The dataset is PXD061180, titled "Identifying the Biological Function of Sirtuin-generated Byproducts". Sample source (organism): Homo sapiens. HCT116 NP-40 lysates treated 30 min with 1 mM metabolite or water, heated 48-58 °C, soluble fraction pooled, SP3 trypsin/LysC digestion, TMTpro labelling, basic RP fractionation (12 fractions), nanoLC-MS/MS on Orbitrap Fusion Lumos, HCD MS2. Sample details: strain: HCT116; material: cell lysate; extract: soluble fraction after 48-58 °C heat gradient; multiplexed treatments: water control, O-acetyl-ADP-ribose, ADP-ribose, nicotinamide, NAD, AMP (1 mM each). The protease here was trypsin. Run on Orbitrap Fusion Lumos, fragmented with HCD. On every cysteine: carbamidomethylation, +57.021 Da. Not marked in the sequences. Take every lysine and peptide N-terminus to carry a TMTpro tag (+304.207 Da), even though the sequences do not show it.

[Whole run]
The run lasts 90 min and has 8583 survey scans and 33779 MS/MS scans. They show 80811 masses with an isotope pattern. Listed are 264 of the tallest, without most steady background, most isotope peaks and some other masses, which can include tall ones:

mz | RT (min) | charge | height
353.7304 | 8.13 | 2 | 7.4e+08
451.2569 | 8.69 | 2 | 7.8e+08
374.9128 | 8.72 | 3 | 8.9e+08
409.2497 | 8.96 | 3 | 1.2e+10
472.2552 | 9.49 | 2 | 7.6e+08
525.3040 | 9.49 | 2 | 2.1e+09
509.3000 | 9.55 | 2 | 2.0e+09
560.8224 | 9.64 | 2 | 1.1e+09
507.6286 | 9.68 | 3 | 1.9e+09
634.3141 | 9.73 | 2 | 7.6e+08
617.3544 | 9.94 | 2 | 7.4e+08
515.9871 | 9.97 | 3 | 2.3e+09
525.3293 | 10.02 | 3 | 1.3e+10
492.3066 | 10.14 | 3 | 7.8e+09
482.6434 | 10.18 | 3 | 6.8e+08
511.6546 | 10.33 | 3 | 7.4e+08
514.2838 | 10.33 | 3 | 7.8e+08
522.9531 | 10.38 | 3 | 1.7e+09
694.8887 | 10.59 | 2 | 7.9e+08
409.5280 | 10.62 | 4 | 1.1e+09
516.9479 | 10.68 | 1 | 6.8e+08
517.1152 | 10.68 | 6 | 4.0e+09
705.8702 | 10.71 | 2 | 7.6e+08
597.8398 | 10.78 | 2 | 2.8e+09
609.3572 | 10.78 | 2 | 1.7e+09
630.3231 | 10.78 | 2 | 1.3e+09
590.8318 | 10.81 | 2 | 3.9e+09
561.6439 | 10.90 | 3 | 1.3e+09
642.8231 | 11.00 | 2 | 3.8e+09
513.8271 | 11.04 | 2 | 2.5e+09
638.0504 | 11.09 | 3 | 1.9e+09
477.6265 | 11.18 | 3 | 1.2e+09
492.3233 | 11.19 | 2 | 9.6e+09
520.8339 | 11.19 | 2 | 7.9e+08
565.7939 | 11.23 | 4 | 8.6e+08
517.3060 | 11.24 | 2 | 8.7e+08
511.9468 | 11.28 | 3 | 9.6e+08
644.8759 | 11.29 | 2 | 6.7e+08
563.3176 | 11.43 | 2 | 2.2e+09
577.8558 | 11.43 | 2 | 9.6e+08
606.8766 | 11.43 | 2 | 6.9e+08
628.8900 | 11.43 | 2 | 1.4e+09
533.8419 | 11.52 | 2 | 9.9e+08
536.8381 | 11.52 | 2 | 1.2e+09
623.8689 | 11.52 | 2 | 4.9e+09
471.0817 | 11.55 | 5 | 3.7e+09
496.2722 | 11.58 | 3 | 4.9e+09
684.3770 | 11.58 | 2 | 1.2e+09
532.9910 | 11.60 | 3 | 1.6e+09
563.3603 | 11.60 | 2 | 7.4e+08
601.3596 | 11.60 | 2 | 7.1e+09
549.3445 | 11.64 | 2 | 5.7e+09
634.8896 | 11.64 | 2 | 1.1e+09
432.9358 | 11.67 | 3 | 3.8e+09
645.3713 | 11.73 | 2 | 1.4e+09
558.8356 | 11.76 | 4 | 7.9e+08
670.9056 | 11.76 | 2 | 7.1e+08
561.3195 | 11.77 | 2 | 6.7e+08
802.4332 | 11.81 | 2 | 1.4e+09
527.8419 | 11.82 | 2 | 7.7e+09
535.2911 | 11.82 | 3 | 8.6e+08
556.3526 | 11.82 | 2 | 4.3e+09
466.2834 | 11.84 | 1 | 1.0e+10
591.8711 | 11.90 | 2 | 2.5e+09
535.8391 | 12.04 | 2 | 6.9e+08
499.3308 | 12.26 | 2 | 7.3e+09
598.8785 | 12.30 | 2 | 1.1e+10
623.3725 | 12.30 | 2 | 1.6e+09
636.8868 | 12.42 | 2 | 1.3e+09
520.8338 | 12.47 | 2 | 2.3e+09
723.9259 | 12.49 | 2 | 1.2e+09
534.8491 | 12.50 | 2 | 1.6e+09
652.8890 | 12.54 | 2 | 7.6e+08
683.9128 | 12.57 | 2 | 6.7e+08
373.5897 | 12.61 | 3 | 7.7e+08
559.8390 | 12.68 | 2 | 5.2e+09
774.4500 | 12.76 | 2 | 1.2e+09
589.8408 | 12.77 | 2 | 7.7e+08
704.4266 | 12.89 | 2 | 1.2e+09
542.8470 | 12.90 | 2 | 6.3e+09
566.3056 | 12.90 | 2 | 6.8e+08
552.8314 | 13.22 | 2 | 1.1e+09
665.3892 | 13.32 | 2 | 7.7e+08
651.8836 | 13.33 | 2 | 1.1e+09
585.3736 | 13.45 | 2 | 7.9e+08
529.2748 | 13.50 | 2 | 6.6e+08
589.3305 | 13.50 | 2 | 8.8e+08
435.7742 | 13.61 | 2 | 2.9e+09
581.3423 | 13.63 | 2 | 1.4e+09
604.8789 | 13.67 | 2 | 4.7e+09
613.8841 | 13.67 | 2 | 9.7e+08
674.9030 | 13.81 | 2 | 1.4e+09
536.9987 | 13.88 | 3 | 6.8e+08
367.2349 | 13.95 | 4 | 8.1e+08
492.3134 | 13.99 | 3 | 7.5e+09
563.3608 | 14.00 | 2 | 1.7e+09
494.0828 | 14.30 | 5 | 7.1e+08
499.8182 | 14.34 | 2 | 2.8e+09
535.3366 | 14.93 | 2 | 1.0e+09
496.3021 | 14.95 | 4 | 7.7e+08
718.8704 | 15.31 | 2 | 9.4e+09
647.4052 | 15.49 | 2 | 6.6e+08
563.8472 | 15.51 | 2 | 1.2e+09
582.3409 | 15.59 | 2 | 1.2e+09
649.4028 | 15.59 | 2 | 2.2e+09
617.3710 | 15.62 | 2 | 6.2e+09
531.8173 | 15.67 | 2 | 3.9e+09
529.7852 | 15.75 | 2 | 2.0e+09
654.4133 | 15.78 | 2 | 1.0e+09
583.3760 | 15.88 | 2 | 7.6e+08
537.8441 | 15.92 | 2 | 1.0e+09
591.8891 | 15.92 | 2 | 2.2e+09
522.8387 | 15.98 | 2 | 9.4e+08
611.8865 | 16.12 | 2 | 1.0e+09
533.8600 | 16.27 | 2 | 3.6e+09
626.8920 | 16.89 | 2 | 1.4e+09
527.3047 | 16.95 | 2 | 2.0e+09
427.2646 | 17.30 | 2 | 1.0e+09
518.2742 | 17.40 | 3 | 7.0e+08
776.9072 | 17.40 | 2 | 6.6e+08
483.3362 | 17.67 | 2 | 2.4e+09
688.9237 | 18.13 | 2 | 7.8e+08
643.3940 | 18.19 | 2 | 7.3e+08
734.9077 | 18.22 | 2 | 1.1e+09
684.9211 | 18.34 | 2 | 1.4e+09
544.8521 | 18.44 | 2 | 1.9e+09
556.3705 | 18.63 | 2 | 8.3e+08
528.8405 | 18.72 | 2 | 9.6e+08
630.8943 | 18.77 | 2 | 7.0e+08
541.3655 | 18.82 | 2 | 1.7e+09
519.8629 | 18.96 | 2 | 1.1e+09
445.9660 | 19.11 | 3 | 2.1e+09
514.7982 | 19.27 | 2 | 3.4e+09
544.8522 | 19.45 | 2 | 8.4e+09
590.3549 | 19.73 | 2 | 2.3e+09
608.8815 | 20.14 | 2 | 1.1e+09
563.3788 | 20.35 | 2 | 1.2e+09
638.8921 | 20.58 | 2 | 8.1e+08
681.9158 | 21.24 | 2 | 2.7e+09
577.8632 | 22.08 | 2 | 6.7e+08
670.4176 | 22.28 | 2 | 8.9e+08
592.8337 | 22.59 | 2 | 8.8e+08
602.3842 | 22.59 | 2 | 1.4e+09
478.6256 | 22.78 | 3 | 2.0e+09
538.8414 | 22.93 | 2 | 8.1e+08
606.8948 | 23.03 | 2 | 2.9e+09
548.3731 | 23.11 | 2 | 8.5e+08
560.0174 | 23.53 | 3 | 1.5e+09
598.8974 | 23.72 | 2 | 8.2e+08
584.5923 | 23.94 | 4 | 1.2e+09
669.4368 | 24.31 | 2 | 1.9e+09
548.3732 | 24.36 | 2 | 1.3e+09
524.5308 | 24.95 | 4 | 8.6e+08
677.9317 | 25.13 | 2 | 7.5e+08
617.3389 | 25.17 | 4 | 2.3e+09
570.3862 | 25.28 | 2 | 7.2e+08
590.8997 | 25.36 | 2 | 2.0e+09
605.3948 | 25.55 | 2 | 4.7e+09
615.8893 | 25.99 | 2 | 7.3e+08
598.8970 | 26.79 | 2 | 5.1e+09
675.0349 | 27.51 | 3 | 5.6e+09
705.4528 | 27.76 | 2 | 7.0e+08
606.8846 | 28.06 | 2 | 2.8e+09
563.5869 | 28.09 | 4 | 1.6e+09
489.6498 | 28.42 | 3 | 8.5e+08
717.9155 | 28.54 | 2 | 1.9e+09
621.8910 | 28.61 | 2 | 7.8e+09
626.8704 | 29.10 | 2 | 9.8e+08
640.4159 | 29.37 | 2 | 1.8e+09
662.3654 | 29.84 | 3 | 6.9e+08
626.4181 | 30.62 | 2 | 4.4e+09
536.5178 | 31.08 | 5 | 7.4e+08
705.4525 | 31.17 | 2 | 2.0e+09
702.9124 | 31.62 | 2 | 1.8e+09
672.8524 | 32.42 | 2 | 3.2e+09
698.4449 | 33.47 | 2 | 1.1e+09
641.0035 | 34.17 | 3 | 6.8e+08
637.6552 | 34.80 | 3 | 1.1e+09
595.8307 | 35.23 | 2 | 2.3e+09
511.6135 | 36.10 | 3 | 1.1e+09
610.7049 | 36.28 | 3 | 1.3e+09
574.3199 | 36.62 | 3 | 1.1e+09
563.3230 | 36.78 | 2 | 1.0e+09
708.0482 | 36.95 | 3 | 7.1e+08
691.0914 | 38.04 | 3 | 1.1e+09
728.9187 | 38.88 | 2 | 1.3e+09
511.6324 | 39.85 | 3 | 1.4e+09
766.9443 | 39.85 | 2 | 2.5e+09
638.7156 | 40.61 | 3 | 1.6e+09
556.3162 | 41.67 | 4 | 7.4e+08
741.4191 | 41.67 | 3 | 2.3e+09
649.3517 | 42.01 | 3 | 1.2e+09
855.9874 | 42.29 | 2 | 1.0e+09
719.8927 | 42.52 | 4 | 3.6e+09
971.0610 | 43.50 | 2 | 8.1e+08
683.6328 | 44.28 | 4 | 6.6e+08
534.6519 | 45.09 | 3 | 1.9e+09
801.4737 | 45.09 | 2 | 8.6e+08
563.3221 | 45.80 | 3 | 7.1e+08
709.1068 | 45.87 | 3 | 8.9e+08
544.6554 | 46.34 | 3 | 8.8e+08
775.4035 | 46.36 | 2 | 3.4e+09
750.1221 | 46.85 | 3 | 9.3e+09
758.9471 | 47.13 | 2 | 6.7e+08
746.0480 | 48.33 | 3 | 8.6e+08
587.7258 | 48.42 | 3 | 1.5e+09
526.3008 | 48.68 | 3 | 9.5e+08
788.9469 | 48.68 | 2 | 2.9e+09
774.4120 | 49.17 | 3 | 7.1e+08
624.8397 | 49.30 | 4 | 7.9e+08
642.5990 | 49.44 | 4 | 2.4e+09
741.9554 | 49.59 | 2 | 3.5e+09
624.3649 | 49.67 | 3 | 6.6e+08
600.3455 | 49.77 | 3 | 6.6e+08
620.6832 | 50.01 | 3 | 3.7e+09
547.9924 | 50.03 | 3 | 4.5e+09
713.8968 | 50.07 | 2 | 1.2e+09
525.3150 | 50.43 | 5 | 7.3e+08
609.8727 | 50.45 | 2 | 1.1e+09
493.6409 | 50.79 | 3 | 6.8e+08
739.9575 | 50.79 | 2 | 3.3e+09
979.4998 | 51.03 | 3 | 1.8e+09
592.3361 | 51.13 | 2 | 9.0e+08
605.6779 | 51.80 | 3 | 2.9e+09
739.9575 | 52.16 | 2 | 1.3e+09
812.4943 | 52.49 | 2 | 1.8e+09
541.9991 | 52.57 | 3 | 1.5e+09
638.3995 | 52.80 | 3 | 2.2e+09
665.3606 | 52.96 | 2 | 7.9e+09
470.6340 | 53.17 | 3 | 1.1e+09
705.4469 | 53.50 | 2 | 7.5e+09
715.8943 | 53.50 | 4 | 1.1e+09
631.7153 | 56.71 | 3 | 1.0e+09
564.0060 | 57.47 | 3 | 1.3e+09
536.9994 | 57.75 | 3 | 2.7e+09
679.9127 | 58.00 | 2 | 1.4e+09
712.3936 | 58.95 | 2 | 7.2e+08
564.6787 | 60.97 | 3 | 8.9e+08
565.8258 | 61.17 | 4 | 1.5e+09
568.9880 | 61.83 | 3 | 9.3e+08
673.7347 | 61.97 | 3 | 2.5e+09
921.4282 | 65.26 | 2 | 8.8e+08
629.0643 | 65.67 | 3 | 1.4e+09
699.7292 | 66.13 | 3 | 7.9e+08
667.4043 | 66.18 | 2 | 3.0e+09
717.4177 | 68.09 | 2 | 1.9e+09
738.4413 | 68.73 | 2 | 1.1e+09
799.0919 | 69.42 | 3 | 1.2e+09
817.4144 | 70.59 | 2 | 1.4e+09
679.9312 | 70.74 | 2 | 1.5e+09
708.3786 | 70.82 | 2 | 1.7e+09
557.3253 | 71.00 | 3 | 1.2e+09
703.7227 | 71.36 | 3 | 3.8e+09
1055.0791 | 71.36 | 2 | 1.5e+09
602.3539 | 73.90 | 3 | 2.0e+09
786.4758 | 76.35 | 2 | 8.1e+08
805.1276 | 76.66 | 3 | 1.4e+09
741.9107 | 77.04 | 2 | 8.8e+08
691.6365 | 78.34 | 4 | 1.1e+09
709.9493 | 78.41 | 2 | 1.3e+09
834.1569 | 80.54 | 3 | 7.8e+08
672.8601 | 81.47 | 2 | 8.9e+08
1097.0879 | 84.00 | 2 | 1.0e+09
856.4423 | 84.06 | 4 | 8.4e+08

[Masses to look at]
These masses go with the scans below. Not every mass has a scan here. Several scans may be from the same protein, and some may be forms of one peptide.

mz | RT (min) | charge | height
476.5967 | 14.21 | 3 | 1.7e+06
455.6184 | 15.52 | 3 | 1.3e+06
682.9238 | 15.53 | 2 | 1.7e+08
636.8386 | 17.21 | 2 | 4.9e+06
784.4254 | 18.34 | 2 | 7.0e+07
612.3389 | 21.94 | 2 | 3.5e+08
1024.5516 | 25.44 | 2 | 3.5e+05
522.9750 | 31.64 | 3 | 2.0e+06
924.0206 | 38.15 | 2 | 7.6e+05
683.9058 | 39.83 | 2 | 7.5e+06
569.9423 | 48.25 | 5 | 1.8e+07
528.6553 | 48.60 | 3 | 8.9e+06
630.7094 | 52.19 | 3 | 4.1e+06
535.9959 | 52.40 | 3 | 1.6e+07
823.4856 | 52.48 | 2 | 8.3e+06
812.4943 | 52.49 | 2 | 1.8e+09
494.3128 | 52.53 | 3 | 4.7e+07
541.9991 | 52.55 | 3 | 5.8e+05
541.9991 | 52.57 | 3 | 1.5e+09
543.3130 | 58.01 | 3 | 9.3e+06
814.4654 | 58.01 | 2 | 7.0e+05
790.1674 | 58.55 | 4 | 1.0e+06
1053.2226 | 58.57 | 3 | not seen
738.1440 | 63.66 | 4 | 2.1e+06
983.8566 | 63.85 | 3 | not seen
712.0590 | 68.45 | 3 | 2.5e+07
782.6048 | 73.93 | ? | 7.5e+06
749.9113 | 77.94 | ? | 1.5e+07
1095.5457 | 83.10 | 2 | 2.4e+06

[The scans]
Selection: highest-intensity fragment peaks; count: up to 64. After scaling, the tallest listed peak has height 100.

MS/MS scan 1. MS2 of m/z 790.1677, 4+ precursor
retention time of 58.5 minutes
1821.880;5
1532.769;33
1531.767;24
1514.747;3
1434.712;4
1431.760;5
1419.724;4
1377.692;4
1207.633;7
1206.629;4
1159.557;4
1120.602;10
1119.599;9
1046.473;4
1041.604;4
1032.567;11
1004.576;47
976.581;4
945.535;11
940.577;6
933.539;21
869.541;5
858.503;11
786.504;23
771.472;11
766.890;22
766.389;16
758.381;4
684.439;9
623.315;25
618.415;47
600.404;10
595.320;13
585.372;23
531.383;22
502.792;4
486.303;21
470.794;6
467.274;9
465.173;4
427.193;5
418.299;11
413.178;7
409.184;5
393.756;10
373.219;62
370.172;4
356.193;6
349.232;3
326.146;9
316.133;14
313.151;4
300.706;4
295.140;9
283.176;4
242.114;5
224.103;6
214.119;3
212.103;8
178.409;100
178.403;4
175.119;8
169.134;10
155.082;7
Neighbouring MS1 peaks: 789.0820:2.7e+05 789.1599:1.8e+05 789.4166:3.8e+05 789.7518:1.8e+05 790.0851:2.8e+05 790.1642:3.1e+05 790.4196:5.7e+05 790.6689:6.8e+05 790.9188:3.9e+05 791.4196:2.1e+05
Annotation: 155.082 -> int PG | 175.119 -> y1 | 212.103 -> int GGP | 224.103 -> int PGS-H2O | 242.114 -> int PGS | 313.151 -> int APGS | 316.133 -> int PAM(ox) | 326.146 -> int PGGN | 356.193 -> y3-NH3 | 370.172 -> int PGSAG | 373.219 -> y3 | 413.178 -> int PGGNS | 418.299 -> b1 | 427.193 -> int PGSAGG | 486.303 -> y4 | 531.383 -> b2 | 585.372 -> y5 | 600.404 -> b3-H2O | 618.415 -> b3 | 684.439 -> y6 | 766.389 -> y16++ | 766.890 -> y16++ M+1 | 771.472 -> y7 | 786.504 -> b5 | 858.503 -> y8 | 869.541 -> b6-CH4SO | 933.539 -> b6 | 940.577 -> b7-CH4SO | 945.535 -> y9 | 976.581 -> a7 | 1004.576 -> b7 | 1032.567 -> y10 | 1119.599 -> y11 | 1120.602 -> y11 M+1 | 1206.629 -> y12 | 1377.692 -> y14 | 1434.712 -> y15 | 1514.747 -> y16-NH3 | 1531.767 -> y16 | 1532.769 -> y16 M+1
Candidate sequences:
1. LISPAM(ox)APGSAGGPVPGGNSSSSSSVVIPTR (99%)
Protein: TBC1 domain family member 5 (TBC1D5, Q92609)

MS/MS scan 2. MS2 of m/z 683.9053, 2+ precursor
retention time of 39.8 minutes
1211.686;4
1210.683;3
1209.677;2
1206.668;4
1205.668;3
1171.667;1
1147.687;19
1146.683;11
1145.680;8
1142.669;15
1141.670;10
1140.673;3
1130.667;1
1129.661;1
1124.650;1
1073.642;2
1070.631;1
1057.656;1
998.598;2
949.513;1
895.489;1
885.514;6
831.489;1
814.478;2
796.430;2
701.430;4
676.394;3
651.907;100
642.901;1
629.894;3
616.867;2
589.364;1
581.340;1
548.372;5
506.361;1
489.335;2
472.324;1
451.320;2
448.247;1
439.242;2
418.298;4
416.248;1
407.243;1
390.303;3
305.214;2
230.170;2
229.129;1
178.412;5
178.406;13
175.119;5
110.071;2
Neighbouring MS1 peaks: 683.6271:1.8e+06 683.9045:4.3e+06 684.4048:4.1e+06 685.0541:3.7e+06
Annotation: 175.119 -> y1 | 229.129 -> y2-NH3 | 305.214 -> intact tag | 390.303 -> a1 | 418.298 -> b1 | 472.324 -> y4 | 489.335 -> b2 | 548.372 -> a3 | 651.907 -> prec-CH4SO++ | 814.478 -> y8-CH4SO | 831.489 -> b6-CH4SO | 885.514 -> y9-CH4SO | 895.489 -> b6 | 949.513 -> y9 | 1057.656 -> b8-CH4SO
Candidate sequences:
1. LASM(ox)ATLLAR (90%)
Protein: 28S rRNA (cytosine-C(5))-methyltransferase (NSUN5, Q96P11)

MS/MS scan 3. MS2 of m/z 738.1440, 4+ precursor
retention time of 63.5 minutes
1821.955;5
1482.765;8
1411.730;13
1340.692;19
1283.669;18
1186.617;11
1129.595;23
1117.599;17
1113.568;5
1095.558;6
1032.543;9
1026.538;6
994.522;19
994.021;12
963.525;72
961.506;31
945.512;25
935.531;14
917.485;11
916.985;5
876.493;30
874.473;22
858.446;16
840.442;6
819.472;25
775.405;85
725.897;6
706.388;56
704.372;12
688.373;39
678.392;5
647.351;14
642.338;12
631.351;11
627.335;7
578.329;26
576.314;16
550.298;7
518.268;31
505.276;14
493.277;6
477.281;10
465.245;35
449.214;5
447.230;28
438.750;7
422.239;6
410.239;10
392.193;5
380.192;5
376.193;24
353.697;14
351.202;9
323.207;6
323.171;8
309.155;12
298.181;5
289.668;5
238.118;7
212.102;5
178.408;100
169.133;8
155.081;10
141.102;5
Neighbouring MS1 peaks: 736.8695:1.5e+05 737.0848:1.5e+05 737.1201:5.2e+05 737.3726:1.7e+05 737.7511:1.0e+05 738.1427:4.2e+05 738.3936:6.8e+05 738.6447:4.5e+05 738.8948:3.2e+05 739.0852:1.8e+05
Annotation: 155.081 -> int PG | 212.102 -> int GPG | 309.155 -> int PGPG | 323.171 -> int PGPA | 351.202 -> int PGPV | 376.193 -> y4 | 422.239 -> int PGPVA | 447.230 -> y5 | 465.245 -> b1 | 493.277 -> int PGPVAA | 505.276 -> int PGPGPV | 518.268 -> y6 | 578.329 -> b2 | 631.351 -> y7 | 642.338 -> y15++ | 678.392 -> a3 | 688.373 -> y8 | 706.388 -> b3 | 775.405 -> y9 | 819.472 -> b4 | 874.473 -> y10 | 876.493 -> b5 | 916.985 -> y22++ | 917.485 -> y22++ M+1 | 935.531 -> a6 | 961.506 -> y11 | 963.525 -> b6 | 994.021 -> y24++ | 994.522 -> y24++ M+1 | 1032.543 -> y12 | 1117.599 -> b8 | 1129.595 -> y13 | 1186.617 -> y14 | 1283.669 -> y15 | 1340.692 -> y16 | 1411.730 -> y17 | 1482.765 -> y18
Candidate sequences:
1. CLQLGSPGPGPVAAGPGPASVSGLAAGSGR (99%)
Protein: Uncharacterized protein KIAA2013 (KIAA2013, Q8IYS2)

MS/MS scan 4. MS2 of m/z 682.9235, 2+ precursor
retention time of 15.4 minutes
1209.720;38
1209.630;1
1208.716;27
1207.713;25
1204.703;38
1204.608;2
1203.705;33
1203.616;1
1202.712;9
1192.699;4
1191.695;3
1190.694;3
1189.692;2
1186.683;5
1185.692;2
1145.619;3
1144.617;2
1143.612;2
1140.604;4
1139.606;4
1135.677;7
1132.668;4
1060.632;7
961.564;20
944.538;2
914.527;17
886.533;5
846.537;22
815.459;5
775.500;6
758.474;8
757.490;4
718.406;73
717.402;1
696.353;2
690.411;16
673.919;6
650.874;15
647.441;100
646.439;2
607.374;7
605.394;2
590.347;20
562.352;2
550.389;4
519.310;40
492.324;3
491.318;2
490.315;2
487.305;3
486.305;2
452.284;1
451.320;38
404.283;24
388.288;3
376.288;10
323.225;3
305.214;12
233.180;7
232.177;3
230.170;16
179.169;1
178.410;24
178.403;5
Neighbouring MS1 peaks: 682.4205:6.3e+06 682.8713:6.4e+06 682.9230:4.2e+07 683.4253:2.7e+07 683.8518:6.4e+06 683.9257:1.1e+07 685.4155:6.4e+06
Annotation: 305.214 -> intact tag | 376.288 -> a1 | 404.283 -> b1 | 451.320 -> y1 | 491.318 -> a2 | 519.310 -> b2 | 550.389 -> y2 | 562.352 -> a3 | 590.347 -> b3 | 647.441 -> y3 | 673.919 -> prec-H2O++ | 690.411 -> a4 | 718.406 -> b4 | 757.490 -> y4-H2O | 758.474 -> y4-NH3 | 775.500 -> y4 | 815.459 -> b5 | 846.537 -> y5 | 886.533 -> a6 | 914.527 -> b6 | 944.538 -> y6-NH3 | 961.564 -> y6
Candidate sequences:
1. VDAQPVK (99%)
Protein: Deoxyhypusine synthase (DHPS, P49366)

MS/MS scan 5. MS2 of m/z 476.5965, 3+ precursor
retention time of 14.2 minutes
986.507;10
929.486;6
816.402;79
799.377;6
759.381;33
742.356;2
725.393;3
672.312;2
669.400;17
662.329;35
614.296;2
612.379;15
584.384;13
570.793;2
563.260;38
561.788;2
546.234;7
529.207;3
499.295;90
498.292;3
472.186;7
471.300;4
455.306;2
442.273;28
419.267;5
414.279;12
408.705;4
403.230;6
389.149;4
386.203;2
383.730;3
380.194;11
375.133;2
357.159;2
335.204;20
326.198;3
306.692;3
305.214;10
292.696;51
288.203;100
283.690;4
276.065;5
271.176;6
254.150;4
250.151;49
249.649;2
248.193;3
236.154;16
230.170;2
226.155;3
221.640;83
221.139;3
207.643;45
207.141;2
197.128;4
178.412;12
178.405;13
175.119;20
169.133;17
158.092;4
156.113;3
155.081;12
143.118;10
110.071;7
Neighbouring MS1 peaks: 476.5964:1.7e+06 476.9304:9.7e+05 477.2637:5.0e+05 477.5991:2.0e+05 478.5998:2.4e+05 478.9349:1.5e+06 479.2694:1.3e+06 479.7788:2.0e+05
Annotation: 110.071 -> Imm-H | 155.081 -> int GP | 158.092 -> y1-NH3 | 169.133 -> int PV-CO | 175.119 -> y1 | 197.128 -> int PV | 221.640 -> b1++ | 250.151 -> b2++ | 254.150 -> int GPV | 271.176 -> y2-NH3 | 276.065 -> int CD | 288.203 -> y2 | 305.214 -> intact tag | 306.692 -> b3++ | 326.198 -> b4-H2O++ | 335.204 -> b4++ | 357.159 -> int PVC | 375.133 -> int VCD | 380.194 -> y6++ | 383.730 -> b5++ | 386.203 -> y3-NH3 | 389.149 -> int CDL | 403.230 -> y3 | 408.705 -> y7++ | 414.279 -> a1 | 442.273 -> b1 | 471.300 -> a2 | 472.186 -> int PVCD | 499.295 -> b2 | 546.234 -> y4-NH3 | 561.788 -> b8-H2O++ | 563.260 -> y4 | 570.793 -> b8++ | 584.384 -> a3 | 612.379 -> b3 | 662.329 -> y5 | 669.400 -> b4 | 742.356 -> y6-NH3 | 759.381 -> y6 | 799.377 -> y7-NH3 | 816.402 -> y7 | 929.486 -> y8 | 986.507 -> y9
Candidate sequences:
1. HGIGPVCDLR (99%)
Protein: SEC23-interacting protein (SEC23IP, Q9Y6Y8)

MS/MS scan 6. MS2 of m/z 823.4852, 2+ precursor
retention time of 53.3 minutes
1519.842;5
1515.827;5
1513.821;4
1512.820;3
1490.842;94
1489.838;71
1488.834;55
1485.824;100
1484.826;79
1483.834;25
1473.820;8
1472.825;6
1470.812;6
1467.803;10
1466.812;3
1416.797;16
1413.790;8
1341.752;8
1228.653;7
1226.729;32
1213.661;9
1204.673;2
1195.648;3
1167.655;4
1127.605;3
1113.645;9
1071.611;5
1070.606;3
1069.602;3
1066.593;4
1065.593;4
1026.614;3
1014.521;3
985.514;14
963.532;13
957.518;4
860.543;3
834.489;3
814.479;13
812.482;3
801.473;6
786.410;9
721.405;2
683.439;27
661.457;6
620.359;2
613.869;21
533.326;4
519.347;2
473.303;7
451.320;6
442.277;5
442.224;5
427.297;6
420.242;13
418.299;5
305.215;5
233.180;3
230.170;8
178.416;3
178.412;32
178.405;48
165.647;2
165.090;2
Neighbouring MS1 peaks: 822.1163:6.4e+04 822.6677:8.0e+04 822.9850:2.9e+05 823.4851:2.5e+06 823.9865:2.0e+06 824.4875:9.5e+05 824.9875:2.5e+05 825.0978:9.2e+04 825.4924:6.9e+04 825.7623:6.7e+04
Annotation: 305.215 -> intact tag | 420.242 -> b1 | 451.320 -> y1 | 533.326 -> b2 | 613.869 -> y8++ | 620.359 -> b3 | 661.457 -> y3 | 721.405 -> b4 | 812.482 -> y4 | 814.479 -> prec-H2O++ | 834.489 -> b5 | 957.518 -> a6 | 985.514 -> b6 | 1026.614 -> y6 | 1113.645 -> y7 | 1167.655 -> a8 | 1195.648 -> b8 | 1226.729 -> y8
Candidate sequences:
1. DLSTIEPLK with a sodium ion in place of a proton (+21.982 Da) (unlocalised) (60%)
2. DISTLEPLK with a sodium ion in place of a proton (+21.982 Da); the site is not settled (30%)
I/L variants: identical fragment masses.
Protein: Acidic leucine-rich nuclear phosphoprotein 32 family member A (ANP32A, P39687) (or a close relative)

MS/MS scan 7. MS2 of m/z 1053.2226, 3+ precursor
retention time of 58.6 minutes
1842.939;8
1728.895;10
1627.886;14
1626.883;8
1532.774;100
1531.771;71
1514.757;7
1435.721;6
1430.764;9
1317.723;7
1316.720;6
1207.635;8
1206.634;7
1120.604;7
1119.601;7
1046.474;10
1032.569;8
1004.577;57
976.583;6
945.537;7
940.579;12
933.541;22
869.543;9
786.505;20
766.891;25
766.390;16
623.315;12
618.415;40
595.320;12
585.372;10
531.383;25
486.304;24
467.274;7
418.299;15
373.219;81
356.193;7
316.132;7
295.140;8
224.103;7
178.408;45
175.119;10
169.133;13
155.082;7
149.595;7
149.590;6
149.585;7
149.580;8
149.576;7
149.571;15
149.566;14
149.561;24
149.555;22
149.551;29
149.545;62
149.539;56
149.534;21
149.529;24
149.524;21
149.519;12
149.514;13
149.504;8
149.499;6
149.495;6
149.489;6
Same neutral mass as scan 1, at another charge and at about the same time. Shared peaks include that scan's y4, y5, y9, y10, y11, y12, y16 and y16++.
Annotation: 175.119 -> y1 | 316.132 -> int PAM(ox) | 356.193 -> y3-NH3 | 373.219 -> y3 | 418.299 -> b1 | 486.304 -> y4 | 531.383 -> b2 | 585.372 -> y5 | 618.415 -> b3 | 766.390 -> y16++ | 766.891 -> y16++ M+1 | 786.505 -> b5 | 869.543 -> b6-CH4SO | 933.541 -> b6 | 940.579 -> b7-CH4SO | 945.537 -> y9 | 976.583 -> a7 | 1004.577 -> b7 | 1032.569 -> y10 | 1119.601 -> y11 | 1120.604 -> y11 M+1 | 1206.634 -> y12 | 1207.635 -> y12 M+1 | 1316.720 -> b11 | 1317.723 -> b11 M+1 | 1430.764 -> b13 | 1514.757 -> y16-NH3 | 1531.771 -> y16 | 1532.774 -> y16 M+1 | 1626.883 -> b15 | 1627.886 -> b15 M+1
Candidate sequences:
1. LISPAM(ox)APGSAGGPVPGGNSSSSSSVVIPTR (99%)
Protein: TBC1 domain family member 5 (TBC1D5, Q92609)

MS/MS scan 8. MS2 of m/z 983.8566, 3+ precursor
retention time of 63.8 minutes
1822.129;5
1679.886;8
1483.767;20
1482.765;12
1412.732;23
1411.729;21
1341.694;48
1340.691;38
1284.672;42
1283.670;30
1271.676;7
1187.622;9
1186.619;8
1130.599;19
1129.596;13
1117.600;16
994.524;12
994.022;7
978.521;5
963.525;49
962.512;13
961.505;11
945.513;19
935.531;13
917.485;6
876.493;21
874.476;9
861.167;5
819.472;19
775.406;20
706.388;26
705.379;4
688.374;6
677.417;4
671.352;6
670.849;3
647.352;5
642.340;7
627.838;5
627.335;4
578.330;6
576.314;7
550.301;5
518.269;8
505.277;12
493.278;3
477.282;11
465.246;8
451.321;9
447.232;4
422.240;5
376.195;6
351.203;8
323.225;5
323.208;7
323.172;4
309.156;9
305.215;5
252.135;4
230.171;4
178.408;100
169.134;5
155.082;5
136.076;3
Same neutral mass as scan 3, at another charge and at about the same time. Recurring here: scan 3's y13, y14, y15, y15++, y16, y17, y18 and y24++.
Annotation: 155.082 -> int PG | 252.135 -> int PGP | 305.215 -> intact tag | 309.156 -> int PGPG | 323.172 -> int PGPA | 351.203 -> int PGPV | 376.195 -> y4 | 422.240 -> int PGPVA | 447.232 -> y5 | 465.246 -> b1 | 493.278 -> int PGPVAA | 505.277 -> int PGPGPV | 518.269 -> y6 | 578.330 -> b2 | 642.340 -> y15++ | 670.849 -> y16++ | 671.352 -> y8-NH3 | 688.374 -> y8 | 706.388 -> b3 | 775.406 -> y9 | 819.472 -> b4 | 874.476 -> y10 | 876.493 -> b5 | 935.531 -> a6 | 961.505 -> y11 | 962.512 -> y11 M+1 | 963.525 -> b6 | 994.022 -> y24++ | 994.524 -> y24++ M+1 | 1117.600 -> b8 | 1129.596 -> y13 | 1186.619 -> y14 | 1187.622 -> y14 M+1 | 1271.676 -> b10 | 1283.670 -> y15 | 1284.672 -> y15 M+1 | 1340.691 -> y16 | 1341.694 -> y16 M+1 | 1411.729 -> y17 | 1412.732 -> y17 M+1 | 1482.765 -> y18 | 1483.767 -> y18 M+1
Candidate sequences:
1. CLQLGSPGPGPVAAGPGPASVSGLAAGSGR (99%)
Protein: Uncharacterized protein KIAA2013 (KIAA2013, Q8IYS2)

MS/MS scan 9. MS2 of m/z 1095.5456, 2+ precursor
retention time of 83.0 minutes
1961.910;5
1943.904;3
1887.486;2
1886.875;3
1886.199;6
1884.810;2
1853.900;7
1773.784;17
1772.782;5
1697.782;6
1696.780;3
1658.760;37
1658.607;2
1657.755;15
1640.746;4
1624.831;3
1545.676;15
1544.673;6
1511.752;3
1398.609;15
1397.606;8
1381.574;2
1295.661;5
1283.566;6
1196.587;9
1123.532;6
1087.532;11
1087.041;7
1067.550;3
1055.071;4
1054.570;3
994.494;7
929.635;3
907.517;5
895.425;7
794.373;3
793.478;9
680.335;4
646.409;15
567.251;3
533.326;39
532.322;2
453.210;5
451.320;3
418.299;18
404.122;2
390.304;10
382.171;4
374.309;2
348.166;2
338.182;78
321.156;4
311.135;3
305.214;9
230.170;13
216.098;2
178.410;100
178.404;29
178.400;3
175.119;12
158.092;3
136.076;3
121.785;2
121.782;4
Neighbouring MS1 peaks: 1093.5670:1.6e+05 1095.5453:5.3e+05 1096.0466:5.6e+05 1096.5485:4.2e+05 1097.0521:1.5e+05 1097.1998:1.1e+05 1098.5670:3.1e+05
Annotation: 136.076 -> Imm-Y | 158.092 -> y1-NH3 | 175.119 -> y1 | 216.098 -> int TN | 305.214 -> intact tag | 321.156 -> y2-NH3 | 338.182 -> y2 | 390.304 -> a1 | 404.122 -> int NCE | 418.299 -> b1 | 453.210 -> y3 | 533.326 -> b2 | 567.251 -> y4 | 646.409 -> b3 | 680.335 -> y5 | 793.478 -> b4 | 794.373 -> y6 | 895.425 -> y7 | 907.517 -> b5 | 994.494 -> y8 | 1067.550 -> b6 | 1123.532 -> y9 | 1196.587 -> b7 | 1283.566 -> y10 | 1295.661 -> b8 | 1397.606 -> y11 | 1544.673 -> y12 | 1640.746 -> y13-NH3 | 1657.755 -> y13 | 1772.782 -> y14
Candidate sequences:
1. LDLFNCEVTNLNDYR (99%)
Protein: Acidic leucine-rich nuclear phosphoprotein 32 family member A (ANP32A, P39687) (or a close relative)

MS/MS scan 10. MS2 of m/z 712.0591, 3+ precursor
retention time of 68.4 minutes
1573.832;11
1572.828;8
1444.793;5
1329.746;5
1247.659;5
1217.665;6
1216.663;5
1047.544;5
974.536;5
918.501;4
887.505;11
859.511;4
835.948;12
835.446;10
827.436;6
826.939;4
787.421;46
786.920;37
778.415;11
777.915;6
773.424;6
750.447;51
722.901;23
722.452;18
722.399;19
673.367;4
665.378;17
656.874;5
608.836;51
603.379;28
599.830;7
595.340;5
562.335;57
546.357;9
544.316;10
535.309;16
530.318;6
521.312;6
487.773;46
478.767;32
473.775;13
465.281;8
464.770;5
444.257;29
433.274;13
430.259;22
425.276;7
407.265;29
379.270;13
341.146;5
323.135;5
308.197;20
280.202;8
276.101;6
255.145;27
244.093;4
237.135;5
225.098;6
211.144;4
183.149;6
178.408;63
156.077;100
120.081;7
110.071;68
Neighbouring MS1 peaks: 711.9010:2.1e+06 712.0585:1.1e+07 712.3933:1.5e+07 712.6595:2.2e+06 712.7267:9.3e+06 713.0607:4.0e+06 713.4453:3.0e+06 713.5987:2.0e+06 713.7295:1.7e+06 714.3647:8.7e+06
Annotation: -
Candidate sequences: unknown

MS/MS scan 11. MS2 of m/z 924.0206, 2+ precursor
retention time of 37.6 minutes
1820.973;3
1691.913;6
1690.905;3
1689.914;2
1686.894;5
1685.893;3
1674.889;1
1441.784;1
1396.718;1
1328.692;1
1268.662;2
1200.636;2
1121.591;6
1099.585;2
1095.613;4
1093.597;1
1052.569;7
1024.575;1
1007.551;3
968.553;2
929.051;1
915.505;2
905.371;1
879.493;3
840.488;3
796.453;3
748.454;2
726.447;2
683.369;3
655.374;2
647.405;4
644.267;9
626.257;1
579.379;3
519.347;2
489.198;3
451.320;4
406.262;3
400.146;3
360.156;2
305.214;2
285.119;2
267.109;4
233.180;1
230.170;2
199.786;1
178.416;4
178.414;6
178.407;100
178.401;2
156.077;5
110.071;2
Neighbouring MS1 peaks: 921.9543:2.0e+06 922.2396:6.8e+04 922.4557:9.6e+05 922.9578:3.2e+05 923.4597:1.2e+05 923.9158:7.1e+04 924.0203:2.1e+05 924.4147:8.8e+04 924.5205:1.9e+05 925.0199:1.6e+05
Annotation: 305.214 -> intact tag | 406.262 -> b1 | 451.320 -> y1 | 519.347 -> b2 | 579.379 -> y2 | 647.405 -> b3 | 726.447 -> y3 | 748.454 -> b4 | 840.488 -> y4 | 879.493 -> b5 | 915.505 -> prec-NH3++ | 968.553 -> y5 | 1007.551 -> b6 | 1093.597 -> a7 | 1099.585 -> y6 | 1121.591 -> b7 | 1200.636 -> y7 | 1268.662 -> b8 | 1328.692 -> y8 | 1396.718 -> b9 | 1441.784 -> y9
Candidate sequences:
1. TLQTMQNFQK (99%)
Protein: Charged multivesicular body protein 2b (CHMP2B, Q9UQN3)

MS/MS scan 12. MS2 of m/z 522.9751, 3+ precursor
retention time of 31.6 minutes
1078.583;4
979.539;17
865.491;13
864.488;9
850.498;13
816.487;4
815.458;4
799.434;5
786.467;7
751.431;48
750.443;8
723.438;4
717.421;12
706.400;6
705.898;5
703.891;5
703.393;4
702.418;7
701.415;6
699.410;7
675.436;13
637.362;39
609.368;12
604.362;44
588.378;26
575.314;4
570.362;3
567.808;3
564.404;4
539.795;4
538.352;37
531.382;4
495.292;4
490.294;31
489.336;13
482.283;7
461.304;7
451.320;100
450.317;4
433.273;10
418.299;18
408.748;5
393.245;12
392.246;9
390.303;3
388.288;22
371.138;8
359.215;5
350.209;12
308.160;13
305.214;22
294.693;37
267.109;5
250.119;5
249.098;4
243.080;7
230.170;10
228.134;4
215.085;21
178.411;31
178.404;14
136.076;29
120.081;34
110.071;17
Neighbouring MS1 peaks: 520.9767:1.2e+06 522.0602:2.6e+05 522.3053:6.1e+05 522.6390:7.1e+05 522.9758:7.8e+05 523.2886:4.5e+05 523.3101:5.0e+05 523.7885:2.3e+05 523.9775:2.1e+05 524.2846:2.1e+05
Annotation: 110.071 -> Imm-H | 120.081 -> Imm-F | 249.098 -> int EH-H2O | 267.109 -> int EH | 294.693 -> y2++ | 305.214 -> intact tag | 350.209 -> y3-H2O++ | 359.215 -> y3++ | 390.303 -> a1 | 408.748 -> y4++ | 418.299 -> b1 | 451.320 -> y1 | 482.283 -> y5++ | 489.336 -> b2 | 539.795 -> y6++ | 575.314 -> y7++ | 588.378 -> y2 | 604.362 -> b3 | 699.410 -> y3-H2O | 717.421 -> y3 | 723.438 -> a4 | 751.431 -> b4 | 816.487 -> y4 | 850.498 -> b5 | 979.539 -> b6 | 1078.583 -> y6
Candidate sequences:
1. IAN(deam)FVEHK (99%)
Protein: SEC23-interacting protein (SEC23IP, Q9Y6Y8)

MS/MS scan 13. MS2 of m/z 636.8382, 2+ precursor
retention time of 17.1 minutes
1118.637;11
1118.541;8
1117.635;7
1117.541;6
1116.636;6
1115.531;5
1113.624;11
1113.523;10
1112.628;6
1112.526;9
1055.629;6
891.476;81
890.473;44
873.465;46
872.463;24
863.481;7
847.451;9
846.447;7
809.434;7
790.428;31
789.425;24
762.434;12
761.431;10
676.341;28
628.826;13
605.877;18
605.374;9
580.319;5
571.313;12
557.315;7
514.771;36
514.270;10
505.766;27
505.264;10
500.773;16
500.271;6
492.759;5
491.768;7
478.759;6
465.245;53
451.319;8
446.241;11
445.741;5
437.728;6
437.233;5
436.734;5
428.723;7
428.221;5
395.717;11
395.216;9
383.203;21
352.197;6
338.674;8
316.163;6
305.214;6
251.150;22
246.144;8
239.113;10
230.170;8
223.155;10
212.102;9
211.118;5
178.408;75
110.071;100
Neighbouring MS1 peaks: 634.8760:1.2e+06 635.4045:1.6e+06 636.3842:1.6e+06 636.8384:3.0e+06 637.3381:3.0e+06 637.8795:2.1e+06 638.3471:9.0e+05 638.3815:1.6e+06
Annotation: 110.071 -> Imm-H | 246.144 -> y2 | 305.214 -> intact tag | 352.197 -> int LTH | 383.203 -> y3 | 395.717 -> y7-H2O++ | 465.245 -> b1 | 505.264 -> b6-H2O++ | 514.270 -> b6++ | 676.341 -> b3 | 761.431 -> a4 | 789.425 -> b4 | 790.428 -> y7-H2O | 872.463 -> b5-H2O | 890.473 -> b5
Candidate sequences:
1. CPNLTHLN (95%)
Protein: Acidic leucine-rich nuclear phosphoprotein 32 family member A (ANP32A, P39687)

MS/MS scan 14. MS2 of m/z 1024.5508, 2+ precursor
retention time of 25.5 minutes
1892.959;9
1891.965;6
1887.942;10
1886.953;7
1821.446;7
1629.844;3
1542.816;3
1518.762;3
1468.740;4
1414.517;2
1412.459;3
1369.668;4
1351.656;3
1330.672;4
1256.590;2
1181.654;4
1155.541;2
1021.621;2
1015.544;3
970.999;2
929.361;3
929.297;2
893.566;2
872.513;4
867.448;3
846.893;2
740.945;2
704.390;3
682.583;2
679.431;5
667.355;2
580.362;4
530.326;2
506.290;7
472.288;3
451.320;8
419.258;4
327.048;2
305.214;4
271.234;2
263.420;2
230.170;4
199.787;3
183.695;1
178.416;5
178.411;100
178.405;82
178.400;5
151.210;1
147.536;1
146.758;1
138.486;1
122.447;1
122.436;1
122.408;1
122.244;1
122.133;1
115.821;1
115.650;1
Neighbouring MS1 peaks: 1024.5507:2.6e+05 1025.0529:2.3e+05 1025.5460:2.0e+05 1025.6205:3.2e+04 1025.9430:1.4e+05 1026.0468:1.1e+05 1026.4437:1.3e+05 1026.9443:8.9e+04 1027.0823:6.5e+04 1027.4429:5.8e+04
Annotation: 305.214 -> intact tag | 419.258 -> b1 | 451.320 -> y1 | 506.290 -> b2 | 580.362 -> y2 | 679.431 -> y3 | 704.390 -> b4 | 867.448 -> b5 | 893.566 -> y5 | 1015.544 -> prec-H2O++ | 1021.621 -> y6 | 1155.541 -> b7 | 1181.654 -> y7 | 1256.590 -> b8 | 1351.656 -> b9-H2O | 1369.668 -> b9 | 1468.740 -> b10 | 1542.816 -> y10 | 1629.844 -> y11
Candidate sequences:
1. NSPTYCQTIVEK (99%)
Protein: SEC23-interacting protein (SEC23IP, Q9Y6Y8)

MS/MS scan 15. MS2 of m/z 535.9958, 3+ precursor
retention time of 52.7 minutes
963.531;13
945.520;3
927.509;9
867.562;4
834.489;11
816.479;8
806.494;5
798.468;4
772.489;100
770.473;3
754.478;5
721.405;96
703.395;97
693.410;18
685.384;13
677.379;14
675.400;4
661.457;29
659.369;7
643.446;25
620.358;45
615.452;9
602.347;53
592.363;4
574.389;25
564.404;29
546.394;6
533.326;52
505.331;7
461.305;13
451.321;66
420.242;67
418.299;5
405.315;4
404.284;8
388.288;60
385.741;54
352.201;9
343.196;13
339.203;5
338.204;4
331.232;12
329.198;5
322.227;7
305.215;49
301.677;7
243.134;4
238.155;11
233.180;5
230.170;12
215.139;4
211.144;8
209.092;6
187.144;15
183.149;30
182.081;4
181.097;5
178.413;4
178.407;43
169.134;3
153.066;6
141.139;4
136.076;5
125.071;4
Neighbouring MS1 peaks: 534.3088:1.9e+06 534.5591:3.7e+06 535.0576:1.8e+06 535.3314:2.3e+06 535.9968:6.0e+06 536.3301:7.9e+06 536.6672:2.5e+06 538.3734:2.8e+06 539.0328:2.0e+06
Annotation: -
Candidate sequences: unassigned

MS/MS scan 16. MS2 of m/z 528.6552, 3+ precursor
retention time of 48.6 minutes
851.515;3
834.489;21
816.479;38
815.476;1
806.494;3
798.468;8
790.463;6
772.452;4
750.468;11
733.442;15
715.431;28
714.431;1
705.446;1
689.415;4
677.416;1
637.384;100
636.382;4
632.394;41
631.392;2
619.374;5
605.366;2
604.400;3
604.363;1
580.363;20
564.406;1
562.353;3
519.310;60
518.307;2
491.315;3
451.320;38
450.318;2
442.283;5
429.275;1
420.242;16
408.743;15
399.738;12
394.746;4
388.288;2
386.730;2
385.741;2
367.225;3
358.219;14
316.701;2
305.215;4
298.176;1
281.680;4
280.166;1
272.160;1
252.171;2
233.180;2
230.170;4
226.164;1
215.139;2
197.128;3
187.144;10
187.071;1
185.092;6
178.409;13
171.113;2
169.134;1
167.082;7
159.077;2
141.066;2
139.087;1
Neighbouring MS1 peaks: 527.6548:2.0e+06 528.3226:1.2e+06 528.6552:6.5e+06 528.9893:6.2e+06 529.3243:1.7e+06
Annotation: 159.077 -> int GE-CO | 171.113 -> int IG | 187.071 -> int GE | 187.144 -> int LT-CO | 197.128 -> int LT-H2O | 215.139 -> int LT | 226.164 -> y1++ | 272.160 -> int TIG | 281.680 -> y2-H2O++ | 305.215 -> intact tag | 367.225 -> y4-NH3++ | 420.242 -> b1 | 451.320 -> y1 | 491.315 -> a2 | 519.310 -> b2 | 562.353 -> y2-H2O | 580.363 -> y2 | 604.400 -> a3 | 619.374 -> y3-H2O | 632.394 -> b3 | 637.384 -> y3 | 705.446 -> a4 | 715.431 -> b4-H2O | 733.442 -> b4 | 750.468 -> y4 | 806.494 -> a5 | 816.479 -> b5-H2O | 834.489 -> b5 | 851.515 -> y5
Candidate sequences:
1. DVLTTIGEK (99%)
Protein: T-complex protein 11-like protein 1 (TCP11L1, Q9NUJ3)

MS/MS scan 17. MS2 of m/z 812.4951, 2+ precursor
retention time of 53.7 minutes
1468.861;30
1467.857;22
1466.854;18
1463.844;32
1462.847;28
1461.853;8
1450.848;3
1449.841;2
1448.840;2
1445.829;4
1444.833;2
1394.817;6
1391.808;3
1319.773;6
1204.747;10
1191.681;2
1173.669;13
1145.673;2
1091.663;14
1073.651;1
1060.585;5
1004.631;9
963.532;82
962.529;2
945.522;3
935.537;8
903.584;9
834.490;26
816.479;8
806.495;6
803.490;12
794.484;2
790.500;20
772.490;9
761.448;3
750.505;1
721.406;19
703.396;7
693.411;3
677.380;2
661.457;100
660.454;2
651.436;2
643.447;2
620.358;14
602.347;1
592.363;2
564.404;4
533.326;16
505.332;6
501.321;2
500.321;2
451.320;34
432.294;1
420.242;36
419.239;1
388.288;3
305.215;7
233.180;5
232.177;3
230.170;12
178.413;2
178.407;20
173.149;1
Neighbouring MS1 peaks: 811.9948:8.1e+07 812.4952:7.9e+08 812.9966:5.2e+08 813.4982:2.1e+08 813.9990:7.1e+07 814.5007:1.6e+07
Annotation: 305.215 -> intact tag | 420.242 -> b1 | 451.320 -> y1 | 505.332 -> a2 | 533.326 -> b2 | 564.404 -> y2 | 592.363 -> a3 | 602.347 -> b3-H2O | 620.358 -> b3 | 643.447 -> y3-H2O | 661.457 -> y3 | 693.411 -> a4 | 703.396 -> b4-H2O | 721.406 -> b4 | 772.490 -> y4-H2O | 790.500 -> y4 | 803.490 -> prec-H2O++ | 806.495 -> a5 | 816.479 -> b5-H2O | 834.490 -> b5 | 903.584 -> y5 | 935.537 -> a6 | 945.522 -> b6-H2O | 963.532 -> b6 | 1004.631 -> y6 | 1060.585 -> b7 | 1073.651 -> y7-H2O | 1091.663 -> y7 | 1145.673 -> a8 | 1173.669 -> b8 | 1204.747 -> y8
Candidate sequences:
1. DLSTIEPLK (85%)
2. DISTLEPLK (10%)
I/L variants: identical fragment masses.
Protein: Acidic leucine-rich nuclear phosphoprotein 32 family member A (ANP32A, P39687) (or a close relative)

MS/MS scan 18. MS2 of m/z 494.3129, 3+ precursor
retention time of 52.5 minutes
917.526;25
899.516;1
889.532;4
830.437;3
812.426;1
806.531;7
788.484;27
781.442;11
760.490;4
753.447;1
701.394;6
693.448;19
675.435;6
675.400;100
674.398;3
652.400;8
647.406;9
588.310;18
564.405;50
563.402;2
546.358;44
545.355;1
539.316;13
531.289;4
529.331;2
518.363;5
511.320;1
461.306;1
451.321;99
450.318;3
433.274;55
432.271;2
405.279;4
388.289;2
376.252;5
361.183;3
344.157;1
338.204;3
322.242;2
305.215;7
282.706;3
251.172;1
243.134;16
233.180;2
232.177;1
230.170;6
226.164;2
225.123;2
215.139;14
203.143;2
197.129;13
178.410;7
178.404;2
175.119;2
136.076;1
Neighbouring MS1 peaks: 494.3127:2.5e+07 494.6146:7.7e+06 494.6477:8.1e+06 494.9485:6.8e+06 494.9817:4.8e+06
Annotation: 215.139 -> int LE-CO | 225.123 -> int LE-H2O | 226.164 -> y1++ | 243.134 -> int LE | 282.706 -> y2++ | 305.215 -> intact tag | 405.279 -> a1 | 433.274 -> b1 | 451.321 -> y1 | 518.363 -> a2 | 529.331 -> b2-NH3 | 546.358 -> b2 | 564.405 -> y2 | 647.406 -> a3 | 675.400 -> b3 | 675.435 -> y3-H2O | 693.448 -> y3 | 760.490 -> a4 | 788.484 -> b4 | 806.531 -> y4 | 889.532 -> a5 | 899.516 -> b5-H2O | 917.526 -> b5
Candidate sequences:
1. QLELEIK (60%)
2. QLELELK (40%)
I/L variants: identical fragment masses.
Protein: Charged multivesicular body protein 2b (CHMP2B, Q9UQN3) (or a close relative)

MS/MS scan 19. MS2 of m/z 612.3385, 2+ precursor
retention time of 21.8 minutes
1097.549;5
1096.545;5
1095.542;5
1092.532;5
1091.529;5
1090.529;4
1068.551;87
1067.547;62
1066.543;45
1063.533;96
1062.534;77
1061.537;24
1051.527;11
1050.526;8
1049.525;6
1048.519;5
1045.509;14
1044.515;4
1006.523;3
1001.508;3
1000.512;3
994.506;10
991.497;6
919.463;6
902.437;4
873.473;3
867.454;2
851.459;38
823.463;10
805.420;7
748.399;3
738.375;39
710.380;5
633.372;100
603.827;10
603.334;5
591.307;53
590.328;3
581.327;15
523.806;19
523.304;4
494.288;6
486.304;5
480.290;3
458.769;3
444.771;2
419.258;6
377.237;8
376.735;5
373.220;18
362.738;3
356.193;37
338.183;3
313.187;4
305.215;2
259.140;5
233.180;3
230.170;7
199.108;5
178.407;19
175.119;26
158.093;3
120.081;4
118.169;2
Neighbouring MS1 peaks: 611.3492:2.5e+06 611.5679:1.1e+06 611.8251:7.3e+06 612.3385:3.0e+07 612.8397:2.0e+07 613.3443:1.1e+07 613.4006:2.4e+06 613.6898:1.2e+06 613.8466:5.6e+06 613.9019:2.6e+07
Annotation: 120.081 -> Imm-F | 158.093 -> y1-NH3 | 175.119 -> y1 | 259.140 -> y2-NH3 | 305.215 -> intact tag | 356.193 -> y3-NH3 | 373.220 -> y3 | 419.258 -> b1 | 486.304 -> y4 | 591.307 -> b3 | 603.334 -> prec-H2O++ | 603.827 -> prec-NH3++ | 633.372 -> y5 | 710.380 -> a4 | 738.375 -> b4 | 748.399 -> y6 | 805.420 -> y7 | 823.463 -> a5 | 851.459 -> b5
Candidate sequences:
1. NGDFLPTR (99%)
Protein: Putative PIP5K1A and PSMD4-like protein (PIPSL, A2A3N6) (or a close relative)

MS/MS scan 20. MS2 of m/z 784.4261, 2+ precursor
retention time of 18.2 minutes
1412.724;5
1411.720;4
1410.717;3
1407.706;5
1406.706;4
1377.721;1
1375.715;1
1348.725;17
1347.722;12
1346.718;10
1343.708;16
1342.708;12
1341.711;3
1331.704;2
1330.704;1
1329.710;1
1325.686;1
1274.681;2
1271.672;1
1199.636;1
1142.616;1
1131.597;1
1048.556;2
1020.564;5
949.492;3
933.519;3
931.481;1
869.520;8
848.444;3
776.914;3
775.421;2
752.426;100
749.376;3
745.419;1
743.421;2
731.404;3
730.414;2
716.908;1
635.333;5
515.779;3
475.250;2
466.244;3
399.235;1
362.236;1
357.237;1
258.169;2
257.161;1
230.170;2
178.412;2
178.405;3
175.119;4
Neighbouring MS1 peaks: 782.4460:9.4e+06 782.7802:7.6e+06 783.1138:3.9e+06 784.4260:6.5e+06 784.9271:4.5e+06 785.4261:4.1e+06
Annotation: 175.119 -> y1 | 257.161 -> y2-NH3 | 362.236 -> b1 | 635.333 -> b4 | 749.376 -> b5 | 752.426 -> prec-CH4SO++ | 775.421 -> prec-H2O++ | 848.444 -> b6 | 869.520 -> y8-CH4SO | 931.481 -> b7-H2O | 933.519 -> y8 | 949.492 -> b7 | 1020.564 -> a8 | 1048.556 -> b8 | 1131.597 -> b9-CH4SO | 1142.616 -> y11-CH4SO | 1375.715 -> b11-H2O
Candidate sequences:
1. GSADNVTVM(ox)VVR (90%)
Protein: Integrin-linked kinase-associated serine/threonine phosphatase 2C (ILKAP, Q9H0C8)

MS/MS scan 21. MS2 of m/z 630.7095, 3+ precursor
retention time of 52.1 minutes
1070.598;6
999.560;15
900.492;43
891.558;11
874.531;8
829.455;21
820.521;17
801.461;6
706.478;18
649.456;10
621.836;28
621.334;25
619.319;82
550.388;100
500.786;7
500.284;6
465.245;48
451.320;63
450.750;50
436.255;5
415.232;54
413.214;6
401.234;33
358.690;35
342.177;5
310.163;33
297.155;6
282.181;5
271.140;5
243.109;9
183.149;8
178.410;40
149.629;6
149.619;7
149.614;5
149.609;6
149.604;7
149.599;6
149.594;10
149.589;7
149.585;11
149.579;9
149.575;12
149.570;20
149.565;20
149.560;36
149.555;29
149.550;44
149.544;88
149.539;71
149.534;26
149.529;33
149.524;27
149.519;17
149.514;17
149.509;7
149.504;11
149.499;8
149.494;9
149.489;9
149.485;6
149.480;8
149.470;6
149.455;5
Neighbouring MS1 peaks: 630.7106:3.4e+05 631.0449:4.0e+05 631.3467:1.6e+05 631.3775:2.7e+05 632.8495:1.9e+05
Annotation: 243.109 -> int ANG | 271.140 -> int NGV | 282.181 -> int PLA | 342.177 -> int VANG | 436.255 -> int PGPLA | 451.320 -> y1 | 465.245 -> b1 | 550.388 -> y2 | 619.319 -> b3 | 649.456 -> y3 | 706.478 -> y4 | 801.461 -> a5 | 820.521 -> y5 | 829.455 -> b5 | 874.531 -> y6-NH3 | 891.558 -> y6 | 900.492 -> b6 | 999.560 -> b7 | 1070.598 -> b8
Candidate sequences:
1. CPGPLAVANGVVK (99%)
Protein: SEC23-interacting protein (SEC23IP, Q9Y6Y8)

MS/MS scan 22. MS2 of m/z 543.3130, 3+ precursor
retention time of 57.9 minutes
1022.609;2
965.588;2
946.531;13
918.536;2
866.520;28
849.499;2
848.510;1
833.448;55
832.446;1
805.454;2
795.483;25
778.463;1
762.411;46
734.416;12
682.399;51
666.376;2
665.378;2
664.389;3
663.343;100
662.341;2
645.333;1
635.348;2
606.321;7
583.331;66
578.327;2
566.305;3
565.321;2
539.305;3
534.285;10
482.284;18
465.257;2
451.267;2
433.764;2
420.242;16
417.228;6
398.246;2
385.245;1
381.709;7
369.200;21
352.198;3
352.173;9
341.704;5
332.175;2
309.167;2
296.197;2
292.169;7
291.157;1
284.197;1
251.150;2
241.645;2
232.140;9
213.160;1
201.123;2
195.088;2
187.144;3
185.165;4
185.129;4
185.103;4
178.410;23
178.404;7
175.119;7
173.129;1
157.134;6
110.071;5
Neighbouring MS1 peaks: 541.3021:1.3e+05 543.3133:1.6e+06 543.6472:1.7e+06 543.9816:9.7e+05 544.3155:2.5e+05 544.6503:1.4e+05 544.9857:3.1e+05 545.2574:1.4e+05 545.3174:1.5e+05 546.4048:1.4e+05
Annotation: 110.071 -> Imm-H | 157.134 -> int AL-CO | 173.129 -> int VT-CO | 175.119 -> y1 | 185.103 -> y3++ | 185.129 -> int AL | 185.165 -> int LV-CO | 195.088 -> int HG | 201.123 -> int VT | 213.160 -> int LV | 232.140 -> y2 | 241.645 -> y4++ | 251.150 -> int LH | 284.197 -> int VAL | 292.169 -> y5++ | 341.704 -> y6++ | 352.173 -> y3-NH3 | 352.198 -> int TLH | 369.200 -> y3 | 385.245 -> int ALVT | 398.246 -> y7++ | 420.242 -> b1 | 433.764 -> y8++ | 451.267 -> int VTLH | 465.257 -> y4-NH3 | 482.284 -> y4 | 565.321 -> y5-H2O | 566.305 -> y5-NH3 | 578.327 -> a2 | 583.331 -> y5 | 606.321 -> b2 | 635.348 -> a3 | 645.333 -> b3-H2O | 663.343 -> b3 | 664.389 -> y6-H2O | 665.378 -> y6-NH3 | 682.399 -> y6 | 734.416 -> a4 | 762.411 -> b4 | 778.463 -> y7-NH3 | 795.483 -> y7 | 805.454 -> a5 | 833.448 -> b5 | 848.510 -> y8-H2O | 849.499 -> y8-NH3 | 866.520 -> y8 | 918.536 -> a6 | 946.531 -> b6 | 965.588 -> y9 | 1022.609 -> y10
Candidate sequences:
1. DWGVALVTLHGR (99%)
Protein: tRNA-dihydrouridine(47) synthase [NAD(P)(+)]-like (DUS3L, Q96G46)

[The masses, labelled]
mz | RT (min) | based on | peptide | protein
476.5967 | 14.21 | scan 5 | HGIGPVCDLR | SEC23IP
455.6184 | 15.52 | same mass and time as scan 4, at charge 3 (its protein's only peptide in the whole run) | VDAQPVK | DHPS (rests on one peptide)
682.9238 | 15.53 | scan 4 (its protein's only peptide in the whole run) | VDAQPVK | DHPS (rests on one peptide)
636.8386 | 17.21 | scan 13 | CPNLTHLN | ANP32A
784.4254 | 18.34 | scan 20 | GSADNVTVM(ox)VVR | ILKAP
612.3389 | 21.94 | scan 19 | NGDFLPTR | PIPSL (or a close relative)
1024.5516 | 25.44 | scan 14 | NSPTYCQTIVEK | SEC23IP
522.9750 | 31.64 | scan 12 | IAN(deam)FVEHK | SEC23IP
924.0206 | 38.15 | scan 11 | TLQTMQNFQK | CHMP2B
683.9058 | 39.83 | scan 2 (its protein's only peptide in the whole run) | LASM(ox)ATLLAR | NSUN5 (rests on one peptide)
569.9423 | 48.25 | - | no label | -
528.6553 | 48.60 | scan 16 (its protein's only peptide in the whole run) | DVLTTIGEK | TCP11L1 (rests on one peptide)
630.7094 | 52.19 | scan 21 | CPGPLAVANGVVK | SEC23IP
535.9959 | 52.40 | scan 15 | no label | -
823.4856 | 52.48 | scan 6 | DLSTIEPLK with a sodium ion in place of a proton (+21.982 Da); the site is not settled (I or L uncertain) | ANP32A (or a close relative)
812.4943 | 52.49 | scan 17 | DLSTIEPLK | ANP32A (or a close relative)
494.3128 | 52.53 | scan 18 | QLELEIK (I or L uncertain) | CHMP2B (or a close relative)
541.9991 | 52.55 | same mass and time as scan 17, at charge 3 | DLSTIEPLK | ANP32A (or a close relative)
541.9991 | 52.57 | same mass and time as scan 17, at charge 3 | DLSTIEPLK | ANP32A (or a close relative)
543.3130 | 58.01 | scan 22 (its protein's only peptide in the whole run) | DWGVALVTLHGR | DUS3L (rests on one peptide)
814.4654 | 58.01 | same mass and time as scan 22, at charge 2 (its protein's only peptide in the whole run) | DWGVALVTLHGR | DUS3L (rests on one peptide)
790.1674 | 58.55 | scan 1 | LISPAM(ox)APGSAGGPVPGGNSSSSSSVVIPTR | TBC1D5
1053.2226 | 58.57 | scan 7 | LISPAM(ox)APGSAGGPVPGGNSSSSSSVVIPTR | TBC1D5
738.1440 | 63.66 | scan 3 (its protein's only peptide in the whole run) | CLQLGSPGPGPVAAGPGPASVSGLAAGSGR | KIAA2013 (rests on one peptide)
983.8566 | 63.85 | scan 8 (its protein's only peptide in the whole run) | CLQLGSPGPGPVAAGPGPASVSGLAAGSGR | KIAA2013 (rests on one peptide)
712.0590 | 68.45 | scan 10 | no label | -
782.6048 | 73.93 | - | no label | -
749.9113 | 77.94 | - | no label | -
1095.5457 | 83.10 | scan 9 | LDLFNCEVTNLNDYR | ANP32A (or a close relative)

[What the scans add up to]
- Scans 5, 12, 14 and 21: 4 peptides of SEC23-interacting protein (SEC23IP, Q9Y6Y8). These scans cover residues 451-460, 543-554, 604-616 and 696-703 of its 1000 residues.
- Scans 6, 9, 13 and 17: 3 peptides of Acidic leucine-rich nuclear phosphoprotein 32 family member A (ANP32A, P39687). These scans cover residues 87-94, 102-110 and 118-132 of its 249 residues. 2 of the peptides could also come from a close relative.
- Scans 11 and 18: 2 peptides of Charged multivesicular body protein 2b (CHMP2B, Q9UQN3). These scans cover residues 41-47 and 121-130 of its 213 residues. 1 of the peptides could also come from a close relative.